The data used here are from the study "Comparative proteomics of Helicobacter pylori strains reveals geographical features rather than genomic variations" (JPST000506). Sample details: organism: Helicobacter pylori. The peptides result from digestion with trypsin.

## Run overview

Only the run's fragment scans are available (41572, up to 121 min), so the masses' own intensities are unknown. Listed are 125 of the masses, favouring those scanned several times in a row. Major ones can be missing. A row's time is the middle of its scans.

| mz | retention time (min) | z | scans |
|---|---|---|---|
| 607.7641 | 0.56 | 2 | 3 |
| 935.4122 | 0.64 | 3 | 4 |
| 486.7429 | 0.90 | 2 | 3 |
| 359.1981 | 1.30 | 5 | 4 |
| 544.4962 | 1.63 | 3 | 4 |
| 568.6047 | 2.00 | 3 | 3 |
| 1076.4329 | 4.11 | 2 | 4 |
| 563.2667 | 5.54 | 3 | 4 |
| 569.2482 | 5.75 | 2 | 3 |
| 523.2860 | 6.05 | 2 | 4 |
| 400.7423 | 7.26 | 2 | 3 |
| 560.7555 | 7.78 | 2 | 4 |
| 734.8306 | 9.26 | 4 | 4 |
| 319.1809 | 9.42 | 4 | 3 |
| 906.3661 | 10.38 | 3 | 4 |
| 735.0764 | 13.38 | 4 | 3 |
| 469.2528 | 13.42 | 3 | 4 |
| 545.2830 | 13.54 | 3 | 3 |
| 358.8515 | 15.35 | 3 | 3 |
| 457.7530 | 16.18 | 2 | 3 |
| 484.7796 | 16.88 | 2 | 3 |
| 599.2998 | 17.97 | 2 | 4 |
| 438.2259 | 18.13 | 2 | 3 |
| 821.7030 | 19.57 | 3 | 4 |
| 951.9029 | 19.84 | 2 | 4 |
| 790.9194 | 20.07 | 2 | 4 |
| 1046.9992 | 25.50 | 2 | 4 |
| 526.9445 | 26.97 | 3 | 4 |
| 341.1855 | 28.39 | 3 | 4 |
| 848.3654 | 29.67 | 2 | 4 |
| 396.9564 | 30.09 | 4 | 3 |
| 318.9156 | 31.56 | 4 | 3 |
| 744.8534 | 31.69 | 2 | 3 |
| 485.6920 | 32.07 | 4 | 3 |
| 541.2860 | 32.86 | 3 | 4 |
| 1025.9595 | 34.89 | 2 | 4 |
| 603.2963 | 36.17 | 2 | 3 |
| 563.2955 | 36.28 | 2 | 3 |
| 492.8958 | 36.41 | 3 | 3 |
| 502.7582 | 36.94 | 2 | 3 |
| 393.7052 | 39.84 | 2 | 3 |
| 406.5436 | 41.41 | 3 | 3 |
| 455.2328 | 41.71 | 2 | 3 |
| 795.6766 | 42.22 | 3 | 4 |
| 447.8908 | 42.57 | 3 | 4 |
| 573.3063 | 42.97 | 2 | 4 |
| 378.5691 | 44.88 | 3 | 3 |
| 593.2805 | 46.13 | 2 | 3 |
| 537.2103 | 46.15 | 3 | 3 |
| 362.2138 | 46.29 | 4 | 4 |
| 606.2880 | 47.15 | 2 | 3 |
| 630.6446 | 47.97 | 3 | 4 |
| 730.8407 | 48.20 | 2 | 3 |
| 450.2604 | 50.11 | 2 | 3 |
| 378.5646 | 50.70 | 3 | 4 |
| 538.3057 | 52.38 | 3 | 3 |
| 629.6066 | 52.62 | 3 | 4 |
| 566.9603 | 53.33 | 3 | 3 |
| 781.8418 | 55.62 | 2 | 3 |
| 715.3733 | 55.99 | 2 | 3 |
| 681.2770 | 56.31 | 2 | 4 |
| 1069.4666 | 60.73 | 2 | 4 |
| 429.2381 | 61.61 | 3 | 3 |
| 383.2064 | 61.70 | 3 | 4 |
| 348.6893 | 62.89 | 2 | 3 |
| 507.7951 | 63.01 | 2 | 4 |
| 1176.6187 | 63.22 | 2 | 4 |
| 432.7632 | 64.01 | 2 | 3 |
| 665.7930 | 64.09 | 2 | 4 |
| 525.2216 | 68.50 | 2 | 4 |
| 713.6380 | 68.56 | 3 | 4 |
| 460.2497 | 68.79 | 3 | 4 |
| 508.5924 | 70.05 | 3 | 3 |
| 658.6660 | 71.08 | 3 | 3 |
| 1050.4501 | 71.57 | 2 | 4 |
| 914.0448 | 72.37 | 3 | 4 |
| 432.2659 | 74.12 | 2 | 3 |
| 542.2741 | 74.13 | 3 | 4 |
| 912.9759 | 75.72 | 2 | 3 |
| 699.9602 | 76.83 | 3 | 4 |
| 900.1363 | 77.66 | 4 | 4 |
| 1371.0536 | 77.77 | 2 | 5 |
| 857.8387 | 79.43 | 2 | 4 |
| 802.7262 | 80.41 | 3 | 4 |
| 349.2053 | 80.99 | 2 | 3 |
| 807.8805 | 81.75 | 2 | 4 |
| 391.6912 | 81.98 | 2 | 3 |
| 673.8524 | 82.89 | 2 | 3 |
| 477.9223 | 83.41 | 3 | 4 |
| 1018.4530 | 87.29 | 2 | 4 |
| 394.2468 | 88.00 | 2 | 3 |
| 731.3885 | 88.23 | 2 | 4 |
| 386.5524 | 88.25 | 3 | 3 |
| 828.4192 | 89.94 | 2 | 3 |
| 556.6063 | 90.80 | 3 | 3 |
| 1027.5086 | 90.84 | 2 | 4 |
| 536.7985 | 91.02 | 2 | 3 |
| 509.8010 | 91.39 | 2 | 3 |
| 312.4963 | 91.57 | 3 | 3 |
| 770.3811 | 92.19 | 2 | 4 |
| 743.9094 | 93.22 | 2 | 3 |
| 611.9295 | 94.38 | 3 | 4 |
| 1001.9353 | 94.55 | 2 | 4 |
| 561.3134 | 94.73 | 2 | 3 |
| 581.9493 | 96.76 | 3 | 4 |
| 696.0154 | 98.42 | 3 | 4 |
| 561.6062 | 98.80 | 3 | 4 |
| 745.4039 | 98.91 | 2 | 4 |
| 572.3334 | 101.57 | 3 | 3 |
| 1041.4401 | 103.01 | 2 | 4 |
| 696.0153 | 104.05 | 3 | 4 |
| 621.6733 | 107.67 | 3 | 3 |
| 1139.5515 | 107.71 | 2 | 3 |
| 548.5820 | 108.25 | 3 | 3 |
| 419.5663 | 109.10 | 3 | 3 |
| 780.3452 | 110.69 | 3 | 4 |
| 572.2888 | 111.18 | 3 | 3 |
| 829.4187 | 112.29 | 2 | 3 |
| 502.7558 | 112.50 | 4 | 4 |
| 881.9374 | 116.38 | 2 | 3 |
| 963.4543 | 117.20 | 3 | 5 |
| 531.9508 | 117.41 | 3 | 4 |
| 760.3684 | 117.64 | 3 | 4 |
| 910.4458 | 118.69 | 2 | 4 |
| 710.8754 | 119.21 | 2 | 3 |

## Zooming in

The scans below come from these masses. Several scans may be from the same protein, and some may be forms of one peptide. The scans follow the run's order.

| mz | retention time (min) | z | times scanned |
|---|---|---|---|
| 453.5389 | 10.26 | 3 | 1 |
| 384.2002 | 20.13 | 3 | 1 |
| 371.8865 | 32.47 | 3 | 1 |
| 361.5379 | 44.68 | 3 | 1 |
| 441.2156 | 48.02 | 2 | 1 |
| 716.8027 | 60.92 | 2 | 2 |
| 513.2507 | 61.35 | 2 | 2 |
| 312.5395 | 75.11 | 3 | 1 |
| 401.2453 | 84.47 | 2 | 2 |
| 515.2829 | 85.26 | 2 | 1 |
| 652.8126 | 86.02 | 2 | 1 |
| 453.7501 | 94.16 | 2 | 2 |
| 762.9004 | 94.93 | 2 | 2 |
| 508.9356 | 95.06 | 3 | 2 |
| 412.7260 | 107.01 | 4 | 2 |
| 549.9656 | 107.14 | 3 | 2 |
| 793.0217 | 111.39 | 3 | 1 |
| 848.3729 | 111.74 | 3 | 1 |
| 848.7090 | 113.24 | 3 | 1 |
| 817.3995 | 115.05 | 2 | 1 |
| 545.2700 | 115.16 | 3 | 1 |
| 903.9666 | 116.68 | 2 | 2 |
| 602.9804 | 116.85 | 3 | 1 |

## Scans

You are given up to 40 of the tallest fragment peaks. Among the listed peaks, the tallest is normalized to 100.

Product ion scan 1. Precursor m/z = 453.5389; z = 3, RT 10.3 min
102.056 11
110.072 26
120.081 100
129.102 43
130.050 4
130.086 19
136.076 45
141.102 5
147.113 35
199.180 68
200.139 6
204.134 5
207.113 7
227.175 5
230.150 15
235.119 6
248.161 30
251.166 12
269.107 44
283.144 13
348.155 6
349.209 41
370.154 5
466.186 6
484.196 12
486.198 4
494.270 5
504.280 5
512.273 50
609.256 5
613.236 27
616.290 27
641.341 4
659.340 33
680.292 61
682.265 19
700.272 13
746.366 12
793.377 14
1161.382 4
Peptide candidates: {"MHTNESFYTTK": 0.99}
Ions assigned:
102.056 11 immonium E
110.072 26 immonium H
120.081 100 immonium F
129.102 43 y1-H2O
130.050 4 ?
130.086 19 y1-NH3
136.076 45 immonium Y
141.102 5 ?
147.113 35 y1
199.180 68 ?
200.139 6 ?
204.134 5 ?
207.113 7 ?
227.175 5 ?
230.150 15 y2-H2O
235.119 6 ?
248.161 30 y2
251.166 12 ?
269.107 44 b2
283.144 13 ?
348.155 6 ?
349.209 41 y3
370.154 5 b3
466.186 6 b4-H2O
484.196 12 b4
486.198 4 ?
494.270 5 ?
504.280 5 ?
512.273 50 y4
609.256 5 ?
613.236 27 b5
616.290 27 ?
641.341 4 ?
659.340 33 y5
680.292 61 ?
682.265 19 b6-H2O
700.272 13 b6
746.366 12 y6
793.377 14 ?
1161.382 4 ?

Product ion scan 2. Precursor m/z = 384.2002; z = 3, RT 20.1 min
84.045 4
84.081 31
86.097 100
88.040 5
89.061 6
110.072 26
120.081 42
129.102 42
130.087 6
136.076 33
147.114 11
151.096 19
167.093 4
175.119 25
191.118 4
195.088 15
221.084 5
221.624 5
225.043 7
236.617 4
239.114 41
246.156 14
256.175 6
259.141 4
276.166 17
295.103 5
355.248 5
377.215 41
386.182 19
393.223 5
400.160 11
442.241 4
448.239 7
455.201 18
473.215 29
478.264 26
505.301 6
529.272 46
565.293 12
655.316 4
Peptide candidates: {"THFSLSTTTR": 0.99}
Ions assigned:
84.045 4 ?
84.081 31 ?
86.097 100 immonium L/I
88.040 5 ?
89.061 6 ?
110.072 26 immonium H
120.081 42 immonium F
129.102 42 ?
130.087 6 ?
136.076 33 ?
147.114 11 ?
151.096 19 ?
167.093 4 ?
175.119 25 y1
191.118 4 ?
195.088 15 ?
221.084 5 ?
221.624 5 ?
225.043 7 ?
236.617 4 ?
239.114 41 b2
246.156 14 ?
256.175 6 ?
259.141 4 y2-NH3
276.166 17 y2
295.103 5 ?
355.248 5 ?
377.215 41 y3
386.182 19 b3
393.223 5 ?
400.160 11 ?
442.241 4 ?
448.239 7 ?
455.201 18 b4-H2O
473.215 29 b4
478.264 26 y4
505.301 6 ?
529.272 46 ?
565.293 12 y5
655.316 4 b6-H2O

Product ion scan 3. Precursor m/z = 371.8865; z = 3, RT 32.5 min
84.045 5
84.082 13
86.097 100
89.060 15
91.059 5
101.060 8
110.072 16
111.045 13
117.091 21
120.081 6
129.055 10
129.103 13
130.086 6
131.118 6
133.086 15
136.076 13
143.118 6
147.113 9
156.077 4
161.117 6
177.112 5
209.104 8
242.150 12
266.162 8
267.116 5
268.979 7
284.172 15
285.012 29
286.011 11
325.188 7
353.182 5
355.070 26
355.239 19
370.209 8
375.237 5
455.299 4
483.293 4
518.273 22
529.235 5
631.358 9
Peptide candidates: {"IQAGIIYAHK": 0.99}
Ions assigned:
84.045 5 immonium Q-NH3
84.082 13 immonium K-NH3
86.097 100 immonium L/I
89.060 15 ?
91.059 5 ?
101.060 8 ?
110.072 16 immonium H
111.045 13 ?
117.091 21 ?
120.081 6 ?
129.055 10 ?
129.103 13 y1-H2O
130.086 6 y1-NH3
131.118 6 ?
133.086 15 ?
136.076 13 immonium Y
143.118 6 ?
147.113 9 y1
156.077 4 ?
161.117 6 ?
177.112 5 ?
209.104 8 int AH
242.150 12 b2
266.162 8 y2-H2O
267.116 5 ?
268.979 7 ?
284.172 15 y2
285.012 29 ?
286.011 11 ?
325.188 7 ?
353.182 5 b4-NH3
355.070 26 ?
355.239 19 ?
370.209 8 b4
375.237 5 ?
455.299 4 a5
483.293 4 b5
518.273 22 y4
529.235 5 ?
631.358 9 y5

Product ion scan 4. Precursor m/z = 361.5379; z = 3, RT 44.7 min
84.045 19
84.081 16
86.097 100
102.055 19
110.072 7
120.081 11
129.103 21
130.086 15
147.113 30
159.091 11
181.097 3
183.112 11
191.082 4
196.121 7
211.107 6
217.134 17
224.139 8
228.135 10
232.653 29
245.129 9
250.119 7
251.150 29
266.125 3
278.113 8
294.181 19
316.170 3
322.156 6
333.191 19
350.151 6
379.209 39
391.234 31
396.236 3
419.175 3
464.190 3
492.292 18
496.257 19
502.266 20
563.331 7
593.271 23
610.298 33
Peptide candidates: {"LHQIAEPFK": 0.99}
Ions assigned:
84.045 19 immonium E-H2O
84.081 16 immonium K-NH3
86.097 100 immonium L/I
102.055 19 immonium E
110.072 7 immonium H
120.081 11 immonium F
129.103 21 y1-H2O
130.086 15 y1-NH3
147.113 30 y1
159.091 11 ?
181.097 3 ?
183.112 11 ?
191.082 4 ?
196.121 7 y3++
211.107 6 ?
217.134 17 int PF-CO
224.139 8 ?
228.135 10 ?
232.653 29 ?
245.129 9 int PF
250.119 7 ?
251.150 29 b2
266.125 3 int HQ
278.113 8 ?
294.181 19 y2
316.170 3 ?
322.156 6 ?
333.191 19 ?
350.151 6 ?
379.209 39 b3
391.234 31 y3
396.236 3 ?
419.175 3 ?
464.190 3 ?
492.292 18 b4
496.257 19 ?
502.266 20 y4-H2O
563.331 7 b5
593.271 23 ?
610.298 33 ?

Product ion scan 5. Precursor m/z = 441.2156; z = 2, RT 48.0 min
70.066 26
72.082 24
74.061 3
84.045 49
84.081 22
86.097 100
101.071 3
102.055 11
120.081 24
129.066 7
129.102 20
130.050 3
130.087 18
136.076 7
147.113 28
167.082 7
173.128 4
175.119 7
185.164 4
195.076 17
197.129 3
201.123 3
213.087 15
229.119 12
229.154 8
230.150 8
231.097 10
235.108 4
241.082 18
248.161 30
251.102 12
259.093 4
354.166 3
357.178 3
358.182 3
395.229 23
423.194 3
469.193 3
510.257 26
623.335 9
Peptide candidates: {"EELDFTK": 0.99}
Ions assigned:
70.066 26 ?
72.082 24 ?
74.061 3 immonium T
84.045 49 immonium E-H2O
84.081 22 immonium K-NH3
86.097 100 immonium L/I
101.071 3 ?
102.055 11 a1
120.081 24 immonium F
129.066 7 ?
129.102 20 y1-H2O
130.050 3 ?
130.087 18 y1-NH3
136.076 7 ?
147.113 28 y1
167.082 7 ?
173.128 4 ?
175.119 7 ?
185.164 4 ?
195.076 17 ?
197.129 3 ?
201.123 3 int LD-CO
213.087 15 ?
229.119 12 int LD
229.154 8 ?
230.150 8 y2-H2O
231.097 10 a2
235.108 4 ?
241.082 18 b2-H2O
248.161 30 y2
251.102 12 ?
259.093 4 b2
354.166 3 b3-H2O
357.178 3 ?
358.182 3 ?
395.229 23 y3
423.194 3 ?
469.193 3 b4-H2O
510.257 26 y4
623.335 9 y5

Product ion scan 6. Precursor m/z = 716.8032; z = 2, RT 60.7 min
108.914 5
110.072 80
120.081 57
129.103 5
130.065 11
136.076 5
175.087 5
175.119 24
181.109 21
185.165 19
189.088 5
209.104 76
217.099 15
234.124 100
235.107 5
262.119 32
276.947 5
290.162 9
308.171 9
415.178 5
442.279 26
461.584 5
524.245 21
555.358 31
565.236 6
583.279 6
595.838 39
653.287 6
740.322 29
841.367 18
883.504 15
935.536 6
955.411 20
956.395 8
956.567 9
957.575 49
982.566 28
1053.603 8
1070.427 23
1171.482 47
Peptide candidates: no reliable match

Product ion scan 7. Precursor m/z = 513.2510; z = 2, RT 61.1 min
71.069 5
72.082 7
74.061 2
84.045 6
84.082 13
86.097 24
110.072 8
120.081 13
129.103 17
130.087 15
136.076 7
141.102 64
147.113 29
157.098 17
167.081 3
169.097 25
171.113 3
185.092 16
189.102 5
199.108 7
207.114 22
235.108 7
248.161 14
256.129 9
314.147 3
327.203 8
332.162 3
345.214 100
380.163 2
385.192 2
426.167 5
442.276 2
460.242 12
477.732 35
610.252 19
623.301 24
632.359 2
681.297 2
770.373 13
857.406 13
Peptide candidates: {"APSFYDPTK": 0.99}
Ions assigned:
71.069 5 ?
72.082 7 ?
74.061 2 immonium T
84.045 6 ?
84.082 13 immonium K-NH3
86.097 24 ?
110.072 8 ?
120.081 13 immonium F
129.103 17 y1-H2O
130.087 15 y1-NH3
136.076 7 immonium Y
141.102 64 a2
147.113 29 y1
157.098 17 int PS-CO
167.081 3 int PS-H2O
169.097 25 b2
171.113 3 int PT-CO
185.092 16 int PS
189.102 5 ?
199.108 7 int PT
207.114 22 int SF-CO
235.108 7 int SF
248.161 14 y2
256.129 9 b3
314.147 3 ?
327.203 8 y3-H2O
332.162 3 int PSF
345.214 100 y3
380.163 2 ?
385.192 2 b4-H2O
426.167 5 int FYD
442.276 2 ?
460.242 12 y4
477.732 35 y8++
610.252 19 int PSFYD
623.301 24 y5
632.359 2 ?
681.297 2 ?
770.373 13 y6
857.406 13 y7

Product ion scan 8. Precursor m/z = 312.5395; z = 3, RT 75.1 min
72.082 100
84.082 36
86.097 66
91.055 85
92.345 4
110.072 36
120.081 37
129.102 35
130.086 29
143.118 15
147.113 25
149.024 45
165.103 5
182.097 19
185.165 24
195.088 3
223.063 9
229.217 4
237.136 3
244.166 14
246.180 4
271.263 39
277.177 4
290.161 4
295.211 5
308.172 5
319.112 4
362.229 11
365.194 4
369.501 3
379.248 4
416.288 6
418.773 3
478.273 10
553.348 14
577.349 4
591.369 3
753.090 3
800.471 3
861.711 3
Peptide candidates: {"VLGLHGIVK": 0.98}
Ions assigned:
72.082 100 immonium V
84.082 36 immonium K-NH3
86.097 66 immonium L/I
91.055 85 ?
92.345 4 ?
110.072 36 immonium H
120.081 37 ?
129.102 35 y1-H2O
130.086 29 y1-NH3
143.118 15 ?
147.113 25 y1
149.024 45 ?
165.103 5 ?
182.097 19 ?
185.165 24 a2
195.088 3 int HG
223.063 9 ?
229.217 4 ?
237.136 3 ?
244.166 14 ?
246.180 4 y2
271.263 39 ?
277.177 4 y5++
290.161 4 ?
295.211 5 ?
308.172 5 int GLH
319.112 4 ?
362.229 11 y7++
365.194 4 int GLHG
369.501 3 ?
379.248 4 ?
416.288 6 y4
418.773 3 y8++
478.273 10 ?
553.348 14 y5
577.349 4 b6
591.369 3 ?
753.090 3 ?
800.471 3 ?
861.711 3 ?

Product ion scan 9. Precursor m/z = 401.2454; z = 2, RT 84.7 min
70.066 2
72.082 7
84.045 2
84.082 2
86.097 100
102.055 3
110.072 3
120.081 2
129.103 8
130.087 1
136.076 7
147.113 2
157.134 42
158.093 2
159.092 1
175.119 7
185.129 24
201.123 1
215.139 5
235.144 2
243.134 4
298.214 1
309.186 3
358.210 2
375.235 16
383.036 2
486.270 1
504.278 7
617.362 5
Peptide candidates: {"LALESLR": 0.95}
Ions assigned:
70.066 2 ?
72.082 7 ?
84.045 2 immonium E-H2O
84.082 2 ?
86.097 100 immonium L/I
102.055 3 immonium E
110.072 3 ?
120.081 2 ?
129.103 8 ?
130.087 1 ?
136.076 7 ?
147.113 2 ?
157.134 42 a2
158.093 2 y1-NH3
159.092 1 ?
175.119 7 y1
185.129 24 b2
201.123 1 int SL
215.139 5 int LE-CO
235.144 2 ?
243.134 4 int LE
298.214 1 b3
309.186 3 y5++
358.210 2 y3-NH3
375.235 16 y3
383.036 2 ?
486.270 1 y4-H2O
504.278 7 y4
617.362 5 y5

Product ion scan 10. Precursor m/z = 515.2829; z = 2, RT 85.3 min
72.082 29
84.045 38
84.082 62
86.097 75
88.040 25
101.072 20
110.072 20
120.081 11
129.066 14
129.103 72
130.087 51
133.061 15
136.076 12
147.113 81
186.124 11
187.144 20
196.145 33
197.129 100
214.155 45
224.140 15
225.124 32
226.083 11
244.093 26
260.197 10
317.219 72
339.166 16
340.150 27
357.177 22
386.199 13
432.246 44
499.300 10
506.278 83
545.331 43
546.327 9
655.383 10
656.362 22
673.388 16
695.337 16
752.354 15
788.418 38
Peptide candidates: {"QLDQLDGLK": 0.55, "QLDQLDGIK": 0.40}
Ions assigned for the first candidate:
72.082 29 ?
84.045 38 immonium Q-NH3
84.082 62 immonium K-NH3
86.097 75 immonium L/I
88.040 25 immonium D
101.072 20 a1
110.072 20 ?
120.081 11 ?
129.066 14 ?
129.103 72 y1-H2O
130.087 51 y1-NH3
133.061 15 ?
136.076 12 ?
147.113 81 y1
186.124 11 ?
187.144 20 ?
196.145 33 ?
197.129 100 ?
214.155 45 a2
224.140 15 b2-H2O
225.124 32 b2-NH3
226.083 11 ?
244.093 26 int DQ
260.197 10 y2
317.219 72 y3
339.166 16 b3-H2O
340.150 27 b3-NH3
357.177 22 b3
386.199 13 y7-NH3++
432.246 44 y4
499.300 10 ?
506.278 83 p-H2O++
545.331 43 y5
546.327 9 ?
655.383 10 y6-H2O
656.362 22 y6-NH3
673.388 16 y6
695.337 16 b6-H2O
752.354 15 b7-H2O
788.418 38 y7

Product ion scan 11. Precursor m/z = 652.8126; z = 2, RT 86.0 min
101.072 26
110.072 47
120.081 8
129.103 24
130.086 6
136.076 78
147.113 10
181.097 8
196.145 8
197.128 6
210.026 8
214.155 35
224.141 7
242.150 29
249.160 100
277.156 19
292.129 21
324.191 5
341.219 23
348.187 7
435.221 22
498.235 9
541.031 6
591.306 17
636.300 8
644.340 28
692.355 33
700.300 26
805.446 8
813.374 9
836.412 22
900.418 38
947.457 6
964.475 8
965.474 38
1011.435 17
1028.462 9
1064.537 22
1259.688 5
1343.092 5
Peptide candidates: {"IYQSLSDM[Oxidation]GFK": 0.99}
Ions assigned:
101.072 26 immonium Q
110.072 47 ?
120.081 8 immonium F
129.103 24 y1-H2O
130.086 6 y1-NH3
136.076 78 immonium Y
147.113 10 y1
181.097 8 ?
196.145 8 ?
197.128 6 ?
210.026 8 ?
214.155 35 ?
224.141 7 ?
242.150 29 ?
249.160 100 a2
277.156 19 b2
292.129 21 int YQ
324.191 5 ?
341.219 23 ?
348.187 7 ?
435.221 22 ?
498.235 9 y4
541.031 6 ?
591.306 17 ?
636.300 8 y6-CH4SO
644.340 28 ?
692.355 33 b6
700.300 26 y6
805.446 8 ?
813.374 9 y7
836.412 22 y8-CH4SO
900.418 38 y8
947.457 6 ?
964.475 8 y9-CH4SO
965.474 38 ?
1011.435 17 b9
1028.462 9 y9
1064.537 22 ?
1259.688 5 ?
1343.092 5 ?
Looks chimeric with: QLVC[Carbamidomethyl]ITGVSGSGK, charge 2, m/z 653.35; its peaks: 242.150 b2; 341.219 b3; 348.187 y4; 435.221 y5; 591.306 y7; 1064.537 y11

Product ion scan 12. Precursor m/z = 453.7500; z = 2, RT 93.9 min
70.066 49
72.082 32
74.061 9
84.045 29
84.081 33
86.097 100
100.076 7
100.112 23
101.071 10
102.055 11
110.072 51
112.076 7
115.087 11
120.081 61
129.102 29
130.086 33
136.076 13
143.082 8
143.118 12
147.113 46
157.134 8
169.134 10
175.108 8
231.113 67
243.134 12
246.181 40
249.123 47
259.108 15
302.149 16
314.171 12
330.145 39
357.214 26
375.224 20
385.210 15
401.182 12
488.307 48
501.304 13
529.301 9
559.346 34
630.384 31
Peptide candidates: {"EFAALEVK": 0.99}
Ions assigned:
70.066 49 ?
72.082 32 immonium V
74.061 9 ?
84.045 29 immonium E-H2O
84.081 33 immonium K-NH3
86.097 100 immonium L/I
100.076 7 ?
100.112 23 ?
101.071 10 ?
102.055 11 a1
110.072 51 ?
112.076 7 ?
115.087 11 int AA-CO
120.081 61 immonium F
129.102 29 y1-H2O
130.086 33 y1-NH3
136.076 13 ?
143.082 8 int AA
143.118 12 ?
147.113 46 y1
157.134 8 ?
169.134 10 ?
175.108 8 ?
231.113 67 ?
243.134 12 int LE
246.181 40 y2
249.123 47 a2
259.108 15 b2-H2O
302.149 16 ?
314.171 12 int ALE
330.145 39 b3-H2O
357.214 26 y3-H2O
375.224 20 y3
385.210 15 int AALE
401.182 12 b4-H2O
488.307 48 y4
501.304 13 ?
529.301 9 ?
559.346 34 y5
630.384 31 y6

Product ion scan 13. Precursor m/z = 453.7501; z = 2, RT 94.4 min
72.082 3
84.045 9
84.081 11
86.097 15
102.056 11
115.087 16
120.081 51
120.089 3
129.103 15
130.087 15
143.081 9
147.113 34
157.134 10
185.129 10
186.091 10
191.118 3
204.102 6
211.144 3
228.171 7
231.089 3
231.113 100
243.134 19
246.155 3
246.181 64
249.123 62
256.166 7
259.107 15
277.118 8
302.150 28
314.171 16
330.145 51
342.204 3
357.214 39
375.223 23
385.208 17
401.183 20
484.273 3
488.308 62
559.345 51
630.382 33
The same precursor as scan 12. Shared peaks include scan 12's y1, y2, y3, y4, y5 and y6.
Peptide candidates: {"EFAALEVK": 0.99}
Ions assigned:
72.082 3 immonium V
84.045 9 immonium E-H2O
84.081 11 immonium K-NH3
86.097 15 immonium L/I
102.056 11 a1
115.087 16 int AA-CO
120.081 51 immonium F
120.089 3 ?
129.103 15 y1-H2O
130.087 15 y1-NH3
143.081 9 int AA
147.113 34 y1
157.134 10 int AL-CO
185.129 10 int AL
186.091 10 ?
191.118 3 ?
204.102 6 ?
211.144 3 ?
228.171 7 y2-H2O
231.089 3 ?
231.113 100 ?
243.134 19 int LE
246.155 3 ?
246.181 64 y2
249.123 62 a2
256.166 7 int AAL
259.107 15 b2-H2O
277.118 8 b2
302.150 28 ?
314.171 16 int ALE
330.145 51 b3-H2O
342.204 3 int LEV
357.214 39 y3-H2O
375.223 23 y3
385.208 17 int AALE
401.183 20 b4-H2O
484.273 3 ?
488.308 62 y4
559.345 51 y5
630.382 33 y6

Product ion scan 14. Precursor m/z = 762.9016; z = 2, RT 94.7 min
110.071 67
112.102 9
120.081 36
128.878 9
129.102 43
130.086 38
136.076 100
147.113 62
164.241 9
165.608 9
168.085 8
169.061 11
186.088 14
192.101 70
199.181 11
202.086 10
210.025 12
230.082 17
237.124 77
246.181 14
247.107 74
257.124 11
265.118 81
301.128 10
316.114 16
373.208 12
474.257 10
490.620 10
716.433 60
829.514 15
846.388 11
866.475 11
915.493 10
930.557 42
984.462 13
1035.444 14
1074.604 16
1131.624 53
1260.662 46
Peptide candidates: {"YTEGGSTLTQQLVK": 0.50, "YTEGGSTITQQLVK": 0.50}
Ions assigned for the first candidate:
110.071 67 ?
112.102 9 ?
120.081 36 ?
128.878 9 ?
129.102 43 y1-H2O
130.086 38 y1-NH3
136.076 100 immonium Y
147.113 62 y1
164.241 9 ?
165.608 9 ?
168.085 8 ?
169.061 11 ?
186.088 14 ?
192.101 70 ?
199.181 11 ?
202.086 10 ?
210.025 12 ?
230.082 17 ?
237.124 77 a2
246.181 14 y2
247.107 74 b2-H2O
257.124 11 int QQ
265.118 81 b2
301.128 10 ?
316.114 16 ?
373.208 12 ?
474.257 10 ?
490.620 10 ?
716.433 60 y6
829.514 15 y7
846.388 11 ?
866.475 11 ?
915.493 10 ?
930.557 42 y8
984.462 13 ?
1035.444 14 ?
1074.604 16 y10
1131.624 53 y11
1260.662 46 y12

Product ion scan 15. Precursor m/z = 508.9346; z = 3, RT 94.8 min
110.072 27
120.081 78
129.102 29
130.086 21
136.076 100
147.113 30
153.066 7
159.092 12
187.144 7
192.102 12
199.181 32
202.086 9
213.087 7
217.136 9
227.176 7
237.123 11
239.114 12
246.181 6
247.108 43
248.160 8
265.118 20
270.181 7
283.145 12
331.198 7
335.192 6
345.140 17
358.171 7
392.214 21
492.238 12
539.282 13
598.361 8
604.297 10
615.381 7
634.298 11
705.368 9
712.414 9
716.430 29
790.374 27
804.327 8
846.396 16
Peptide candidates: {"YTEGGSTLTQQLVK": 0.45, "YTEGGSTITQQLVK": 0.45}
Ions assigned for the first candidate:
110.072 27 ?
120.081 78 ?
129.102 29 y1-H2O
130.086 21 y1-NH3
136.076 100 immonium Y
147.113 30 y1
153.066 7 ?
159.092 12 ?
187.144 7 ?
192.102 12 ?
199.181 32 ?
202.086 9 ?
213.087 7 ?
217.136 9 ?
227.176 7 ?
237.123 11 a2
239.114 12 ?
246.181 6 y2
247.108 43 b2-H2O
248.160 8 ?
265.118 20 b2
270.181 7 ?
283.145 12 ?
331.198 7 ?
335.192 6 ?
345.140 17 int TEGG
358.171 7 int TQQ
392.214 21 ?
492.238 12 ?
539.282 13 ?
598.361 8 y5-NH3
604.297 10 ?
615.381 7 y5
634.298 11 ?
705.368 9 ?
712.414 9 ?
716.430 29 y6
790.374 27 ?
804.327 8 ?
846.396 16 ?
Looks chimeric with: EYFTHSGYFGSTK, charge 3, m/z 508.57; its peaks: 248.160 y2; 335.192 y3; 392.214 y4; 539.282 y5; 846.396 y8

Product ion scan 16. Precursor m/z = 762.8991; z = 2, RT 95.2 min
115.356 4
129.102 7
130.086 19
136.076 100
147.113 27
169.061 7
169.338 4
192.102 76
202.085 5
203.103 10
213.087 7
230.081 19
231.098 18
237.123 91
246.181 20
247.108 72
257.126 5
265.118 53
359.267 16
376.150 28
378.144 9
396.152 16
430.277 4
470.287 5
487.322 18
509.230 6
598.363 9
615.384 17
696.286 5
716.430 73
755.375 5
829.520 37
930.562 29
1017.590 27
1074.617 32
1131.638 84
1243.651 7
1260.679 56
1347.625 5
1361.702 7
Peptide candidates: {"YTEGGSTLTQQLVK": 0.50, "YTEGGSTITQQLVK": 0.50}
Ions assigned for the first candidate:
115.356 4 ?
129.102 7 y1-H2O
130.086 19 y1-NH3
136.076 100 immonium Y
147.113 27 y1
169.061 7 ?
169.338 4 ?
192.102 76 ?
202.085 5 ?
203.103 10 int TE-CO
213.087 7 int TE-H2O
230.081 19 ?
231.098 18 int TE
237.123 91 a2
246.181 20 y2
247.108 72 b2-H2O
257.126 5 int QQ
265.118 53 b2
359.267 16 y3
376.150 28 b3-H2O
378.144 9 ?
396.152 16 ?
430.277 4 ?
470.287 5 ?
487.322 18 y4
509.230 6 ?
598.363 9 y5-NH3
615.384 17 y5
696.286 5 b7
716.430 73 y6
755.375 5 ?
829.520 37 y7
930.562 29 y8
1017.590 27 y9
1074.617 32 y10
1131.638 84 y11
1243.651 7 y12-NH3
1260.679 56 y12
1347.625 5 ?
1361.702 7 ?

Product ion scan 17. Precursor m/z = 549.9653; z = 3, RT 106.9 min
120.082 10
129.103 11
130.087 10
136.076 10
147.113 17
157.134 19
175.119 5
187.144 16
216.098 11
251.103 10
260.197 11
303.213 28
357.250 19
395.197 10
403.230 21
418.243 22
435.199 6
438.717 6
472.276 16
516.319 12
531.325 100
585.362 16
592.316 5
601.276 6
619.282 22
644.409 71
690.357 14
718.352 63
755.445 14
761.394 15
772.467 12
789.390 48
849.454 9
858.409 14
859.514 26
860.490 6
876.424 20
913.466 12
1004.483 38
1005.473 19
Peptide candidates: {"DYRPSVASQILDRK": 0.99}
Ions assigned:
120.082 10 ?
129.103 11 y1-H2O
130.087 10 y1-NH3
136.076 10 immonium Y
147.113 17 y1
157.134 19 ?
175.119 5 ?
187.144 16 ?
216.098 11 int SQ
251.103 10 a2
260.197 11 ?
303.213 28 y2
357.250 19 ?
395.197 10 b7++
403.230 21 ?
418.243 22 y3
435.199 6 b3
438.717 6 b8++
472.276 16 ?
516.319 12 ?
531.325 100 y4
585.362 16 ?
592.316 5 ?
601.276 6 b5-H2O
619.282 22 b5
644.409 71 y5
690.357 14 a6
718.352 63 b6
755.445 14 y6-NH3
761.394 15 a7
772.467 12 y6
789.390 48 b7
849.454 9 ?
858.409 14 b8-H2O
859.514 26 y7
860.490 6 ?
876.424 20 b8
913.466 12 ?
1004.483 38 b9
1005.473 19 ?

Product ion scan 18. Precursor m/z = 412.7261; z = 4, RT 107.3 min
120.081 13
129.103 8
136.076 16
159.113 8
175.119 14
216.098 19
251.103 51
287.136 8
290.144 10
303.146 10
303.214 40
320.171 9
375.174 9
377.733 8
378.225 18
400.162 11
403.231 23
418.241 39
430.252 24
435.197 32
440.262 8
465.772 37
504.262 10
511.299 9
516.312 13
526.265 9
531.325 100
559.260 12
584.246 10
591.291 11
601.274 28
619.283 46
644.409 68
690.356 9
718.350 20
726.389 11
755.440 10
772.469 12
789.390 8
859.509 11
The same neutral mass as scan 17, in a different charge state and at about the same time. The peaks in common include scan 17's b5, b6, b7, y2, y3, y4, y5 and y6.
Peptide candidates: {"DYRPSVASQILDRK": 0.99}
Ions assigned:
120.081 13 ?
129.103 8 y1-H2O
136.076 16 immonium Y
159.113 8 ?
175.119 14 ?
216.098 19 int SQ
251.103 51 a2
287.136 8 int ASQ
290.144 10 ?
303.146 10 ?
303.214 40 y2
320.171 9 int YR
375.174 9 ?
377.733 8 y6-H2O++
378.225 18 y6-NH3++
400.162 11 ?
403.231 23 ?
418.241 39 y3
430.252 24 y7++
435.197 32 b3
440.262 8 int RPSV
465.772 37 y8++
504.262 10 ?
511.299 9 ?
516.312 13 ?
526.265 9 ?
531.325 100 y4
559.260 12 ?
584.246 10 ?
591.291 11 a5
601.274 28 b5-H2O
619.283 46 b5
644.409 68 y5
690.356 9 a6
718.350 20 b6
726.389 11 ?
755.440 10 y6-NH3
772.469 12 y6
789.390 8 b7
859.509 11 ?

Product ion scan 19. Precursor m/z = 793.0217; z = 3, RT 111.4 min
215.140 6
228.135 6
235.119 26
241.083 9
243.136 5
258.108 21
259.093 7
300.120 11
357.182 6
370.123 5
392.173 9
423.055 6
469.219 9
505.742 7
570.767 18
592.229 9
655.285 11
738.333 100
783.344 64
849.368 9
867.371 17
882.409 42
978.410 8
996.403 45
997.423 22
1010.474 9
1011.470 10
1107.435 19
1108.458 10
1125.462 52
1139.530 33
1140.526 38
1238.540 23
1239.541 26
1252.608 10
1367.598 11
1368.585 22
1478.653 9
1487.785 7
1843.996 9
Peptide candidates: {"PHAYGEQVQEIEEEPSDYEK": 0.99}
Ions assigned:
215.140 6 int EI-CO
228.135 6 int QV
235.119 26 b2
241.083 9 int EE-H2O
243.136 5 int EI
258.108 21 int EQ
259.093 7 int EE
300.120 11 int PSD
357.182 6 ?
370.123 5 ?
392.173 9 b7++
423.055 6 ?
469.219 9 b4
505.742 7 b9++
570.767 18 ?
592.229 9 int PSDYE
655.285 11 b6
738.333 100 y6
783.344 64 b7
849.368 9 y7-H2O
867.371 17 y7
882.409 42 b8
978.410 8 y8-H2O
996.403 45 y8
997.423 22 ?
1010.474 9 b9
1011.470 10 b9 M+1
1107.435 19 y9-H2O
1108.458 10 ?
1125.462 52 y9
1139.530 33 b10
1140.526 38 b10 M+1
1238.540 23 y10
1239.541 26 y10 M+1
1252.608 10 b11
1367.598 11 y11
1368.585 22 ?
1478.653 9 ?
1487.785 7 ?
1843.996 9 ?

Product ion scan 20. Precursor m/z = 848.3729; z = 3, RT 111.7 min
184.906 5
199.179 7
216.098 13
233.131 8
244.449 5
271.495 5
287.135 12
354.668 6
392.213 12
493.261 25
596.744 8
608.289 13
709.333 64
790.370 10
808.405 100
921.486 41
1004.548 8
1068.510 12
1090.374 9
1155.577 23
Peptide candidates: {"TNASDENEDNLNASM[Oxidation]IVTDTSTGK": 0.75, "TNASNEDEDNLNASM[Oxidation]IVTDTSTGK": 0.15}
Ions assigned for the first candidate:
184.906 5 ?
199.179 7 ?
216.098 13 b2
233.131 8 ?
244.449 5 ?
271.495 5 ?
287.135 12 b3
354.668 6 ?
392.213 12 y4
493.261 25 y5
596.744 8 ?
608.289 13 y6
709.333 64 y7
790.370 10 ?
808.405 100 y8
921.486 41 y9
1004.548 8 ?
1068.510 12 y10
1090.374 9 b10
1155.577 23 ?

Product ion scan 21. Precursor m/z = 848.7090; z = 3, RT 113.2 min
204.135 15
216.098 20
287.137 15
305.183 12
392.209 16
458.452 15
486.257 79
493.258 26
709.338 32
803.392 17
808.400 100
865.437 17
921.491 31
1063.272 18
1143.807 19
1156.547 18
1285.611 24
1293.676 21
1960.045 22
Peptide candidates: {"TNASNEDEDNLNASM[Oxidation]IVTDTSTGK at M+1": 0.70, "TNASDENEDNLNASM[Oxidation]IVTDTSTGK at M+1": 0.10, "TNASDEDEDNLNASM[Oxidation]IVTDTSTGK": 0.05}
Ions assigned for the first candidate:
204.135 15 y2
216.098 20 b2
287.137 15 b3
305.183 12 y3
392.209 16 ?
458.452 15 ?
486.257 79 ?
493.258 26 y5
709.338 32 y7
803.392 17 ?
808.400 100 y8
865.437 17 ?
921.491 31 y9
1063.272 18 ?
1143.807 19 ?
1156.547 18 ?
1285.611 24 ?
1293.676 21 ?
1960.045 22 ?

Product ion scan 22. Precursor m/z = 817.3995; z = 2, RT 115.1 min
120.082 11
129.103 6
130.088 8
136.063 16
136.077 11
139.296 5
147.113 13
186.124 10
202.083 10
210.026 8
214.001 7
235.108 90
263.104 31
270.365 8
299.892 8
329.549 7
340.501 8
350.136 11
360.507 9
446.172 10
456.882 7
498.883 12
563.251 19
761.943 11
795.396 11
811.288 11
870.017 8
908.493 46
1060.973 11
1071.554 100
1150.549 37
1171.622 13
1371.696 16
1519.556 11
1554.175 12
Peptide candidates: {"DFSNVYLNENYKK": 0.99}
Ions assigned:
120.082 11 immonium F
129.103 6 y1-H2O
130.088 8 y1-NH3
136.063 16 ?
136.077 11 immonium Y
139.296 5 ?
147.113 13 y1
186.124 10 ?
202.083 10 int SN
210.026 8 ?
214.001 7 ?
235.108 90 a2
263.104 31 b2
270.365 8 ?
299.892 8 ?
329.549 7 ?
340.501 8 ?
350.136 11 b3
360.507 9 ?
446.172 10 b4-H2O
456.882 7 ?
498.883 12 ?
563.251 19 b5
761.943 11 ?
795.396 11 y6
811.288 11 ?
870.017 8 ?
908.493 46 y7
1060.973 11 ?
1071.554 100 y8
1150.549 37 ?
1171.622 13 ?
1371.696 16 y11
1519.556 11 ?
1554.175 12 ?

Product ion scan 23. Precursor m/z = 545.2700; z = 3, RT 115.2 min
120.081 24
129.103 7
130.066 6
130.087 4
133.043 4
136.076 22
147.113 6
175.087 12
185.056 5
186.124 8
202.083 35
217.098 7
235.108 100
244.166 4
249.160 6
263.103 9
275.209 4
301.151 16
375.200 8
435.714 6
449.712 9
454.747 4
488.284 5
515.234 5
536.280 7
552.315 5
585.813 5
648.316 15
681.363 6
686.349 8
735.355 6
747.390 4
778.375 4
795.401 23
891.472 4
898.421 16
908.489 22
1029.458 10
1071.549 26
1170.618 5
Same neutral mass as scan 22, in a different charge state and at about the same time. The peaks in common include that scan's b2, y1, y6, y7 and y8.
Peptide candidates: {"DFSNVYLNENYKK": 0.90}
Ions assigned:
120.081 24 immonium F
129.103 7 y1-H2O
130.066 6 ?
130.087 4 y1-NH3
133.043 4 ?
136.076 22 immonium Y
147.113 6 y1
175.087 12 ?
185.056 5 ?
186.124 8 ?
202.083 35 int SN
217.098 7 ?
235.108 100 a2
244.166 4 ?
249.160 6 ?
263.103 9 b2
275.209 4 y2
301.151 16 int SNV
375.200 8 ?
435.714 6 ?
449.712 9 ?
454.747 4 y7++
488.284 5 ?
515.234 5 ?
536.280 7 y8++
552.315 5 y4
585.813 5 y9++
648.316 15 ?
681.363 6 y5
686.349 8 y11++
735.355 6 ?
747.390 4 ?
778.375 4 y6-NH3
795.401 23 y6
891.472 4 ?
898.421 16 ?
908.489 22 y7
1029.458 10 ?
1071.549 26 y8
1170.618 5 y9

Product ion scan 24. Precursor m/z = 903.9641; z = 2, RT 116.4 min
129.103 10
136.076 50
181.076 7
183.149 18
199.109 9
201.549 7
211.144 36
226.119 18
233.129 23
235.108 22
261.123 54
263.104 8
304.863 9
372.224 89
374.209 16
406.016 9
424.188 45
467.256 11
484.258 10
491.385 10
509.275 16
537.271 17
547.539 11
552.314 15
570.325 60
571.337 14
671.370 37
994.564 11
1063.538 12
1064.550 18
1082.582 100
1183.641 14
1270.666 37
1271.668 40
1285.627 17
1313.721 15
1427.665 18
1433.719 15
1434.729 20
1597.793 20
Peptide candidates: {"IPYYSTPNSITPTPQK": 0.99}
Ions assigned:
129.103 10 y1-H2O
136.076 50 immonium Y
181.076 7 ?
183.149 18 a2
199.109 9 int TP
201.549 7 ?
211.144 36 b2
226.119 18 int PQ
233.129 23 int PY-CO
235.108 22 ?
261.123 54 int PY
263.104 8 ?
304.863 9 ?
372.224 89 y3
374.209 16 b3
406.016 9 ?
424.188 45 int PYY
467.256 11 ?
484.258 10 y9-H2O++
491.385 10 ?
509.275 16 a4
537.271 17 b4
547.539 11 ?
552.314 15 y5-H2O
570.325 60 y5
571.337 14 ?
671.370 37 y6
994.564 11 ?
1063.538 12 ?
1064.550 18 ?
1082.582 100 y10
1183.641 14 y11
1270.666 37 y12
1271.668 40 y12 M+1
1285.627 17 ?
1313.721 15 ?
1427.665 18 ?
1433.719 15 y13
1434.729 20 y13 M+1
1597.793 20 ?

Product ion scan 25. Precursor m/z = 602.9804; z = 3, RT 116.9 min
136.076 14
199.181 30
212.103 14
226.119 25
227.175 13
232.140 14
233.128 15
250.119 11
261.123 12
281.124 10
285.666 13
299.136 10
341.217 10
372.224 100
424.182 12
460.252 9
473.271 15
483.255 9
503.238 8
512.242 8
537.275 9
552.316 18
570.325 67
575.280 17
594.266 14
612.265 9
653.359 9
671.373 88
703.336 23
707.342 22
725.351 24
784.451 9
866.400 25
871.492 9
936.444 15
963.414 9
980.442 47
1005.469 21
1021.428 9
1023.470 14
The same neutral mass as scan 24, in a different charge state and at about the same time. The peaks in common include scan 24's b4, y3, y5 and y6.
Peptide candidates: {"IPYYSTPNSITPTPQK": 0.99}
Ions assigned:
136.076 14 immonium Y
199.181 30 ?
212.103 14 int PN
226.119 25 int PQ
227.175 13 ?
232.140 14 ?
233.128 15 int PY-CO
250.119 11 ?
261.123 12 int PY
281.124 10 int PNS-H2O
285.666 13 y5++
299.136 10 int PNS
341.217 10 ?
372.224 100 y3
424.182 12 ?
460.252 9 ?
473.271 15 y4
483.255 9 ?
503.238 8 ?
512.242 8 ?
537.275 9 b4
552.316 18 y5-H2O
570.325 67 y5
575.280 17 ?
594.266 14 ?
612.265 9 int PYYST
653.359 9 y6-H2O
671.373 88 y6
703.336 23 ?
707.342 22 b6-H2O
725.351 24 b6
784.451 9 y7
866.400 25 ?
871.492 9 y8
936.444 15 b8
963.414 9 ?
980.442 47 ?
1005.469 21 b9-H2O
1021.428 9 ?
1023.470 14 b9
Looks chimeric with: LLNYQDLDGR, charge 2, m/z 603.81; its peaks: 227.175 b2; 232.140 y2; 341.217 b3; 460.252 y4; 575.280 y5; 703.336 y6; 866.400 y7; 980.442 y8

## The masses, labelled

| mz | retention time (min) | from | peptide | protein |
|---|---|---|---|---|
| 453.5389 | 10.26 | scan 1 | MHTNESFYTTK | Glycosyltransferase family 8 protein (A0A7K1P199) |
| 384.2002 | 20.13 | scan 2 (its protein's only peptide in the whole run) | THFSLSTTTR | gmk (rests on one peptide) |
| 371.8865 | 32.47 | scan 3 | IQAGIIYAHK | DNA 3'-5' helicase (A0A6F8EMZ7) |
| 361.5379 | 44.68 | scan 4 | LHQIAEPFK | a variant or close relative of Glycosyltransferase family 8 protein (A0A7K1P199) |
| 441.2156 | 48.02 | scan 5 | EELDFTK | Glycosyltransferase family 8 protein (A0A7K1P199) |
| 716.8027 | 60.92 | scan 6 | unknown | - |
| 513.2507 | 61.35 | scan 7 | APSFYDPTK | pbp1 |
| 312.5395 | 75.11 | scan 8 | VLGLHGIVK | a variant or close relative of Glycosyltransferase family 8 protein (A0A7K1P199) |
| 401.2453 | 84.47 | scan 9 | LALESLR | pbp1 |
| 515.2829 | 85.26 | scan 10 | QLDQLDGLK (I or L uncertain) | pbp1 |
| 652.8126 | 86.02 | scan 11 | IYQSLSDM[Oxidation]GFK | pbp1 |
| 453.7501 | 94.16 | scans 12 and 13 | EFAALEVK | Glycosyltransferase family 8 protein (A0A7K1P199) |
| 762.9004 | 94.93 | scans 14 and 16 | YTEGGSTLTQQLVK (I or L uncertain) | pbp1 |
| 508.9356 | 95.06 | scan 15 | YTEGGSTLTQQLVK (I or L uncertain) | pbp1 |
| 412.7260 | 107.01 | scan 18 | DYRPSVASQILDRK | pbp1 |
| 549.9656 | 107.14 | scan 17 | DYRPSVASQILDRK | pbp1 |
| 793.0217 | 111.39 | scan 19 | PHAYGEQVQEIEEEPSDYEK | DNA 3'-5' helicase (A0A6F8EMZ7) |
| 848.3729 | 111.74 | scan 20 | TNASDENEDNLNASM[Oxidation]IVTDTSTGK (uncertain) | - |
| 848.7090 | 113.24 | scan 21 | TNASNEDEDNLNASM[Oxidation]IVTDTSTGK at M+1 (uncertain) | pbp1, if the peptide is right |
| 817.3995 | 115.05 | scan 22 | DFSNVYLNENYKK | Glycosyltransferase family 8 protein (A0A7K1P199) |
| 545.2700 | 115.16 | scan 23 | DFSNVYLNENYKK | Glycosyltransferase family 8 protein (A0A7K1P199) |
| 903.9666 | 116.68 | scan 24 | IPYYSTPNSITPTPQK | pbp1 |
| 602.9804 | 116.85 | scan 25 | IPYYSTPNSITPTPQK | pbp1 |

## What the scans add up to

- Scans 1, 4, 5, 8, 12, 13, 22 and 23: 6 peptides of Glycosyltransferase family 8 protein (F7218_06430, A0A7K1P199) or of its close relatives.
- Scans 3 and 19: 2 peptides of DNA 3'-5' helicase (A0A6F8EMZ7). These scans cover residues 782-801 and 932-941 of its 949 residues.
- Scans 7, 9, 10, 11, 14, 15, 16, 17, 18, 24 and 25: 7 peptides of Penicillin binding protein (pbp1, A9ZLW6). These scans cover residues 40-53, 114-127, 205-213, 270-278, 295-301, 450-460 and 634-649 of its 659 residues. Scan 21 may belong here too.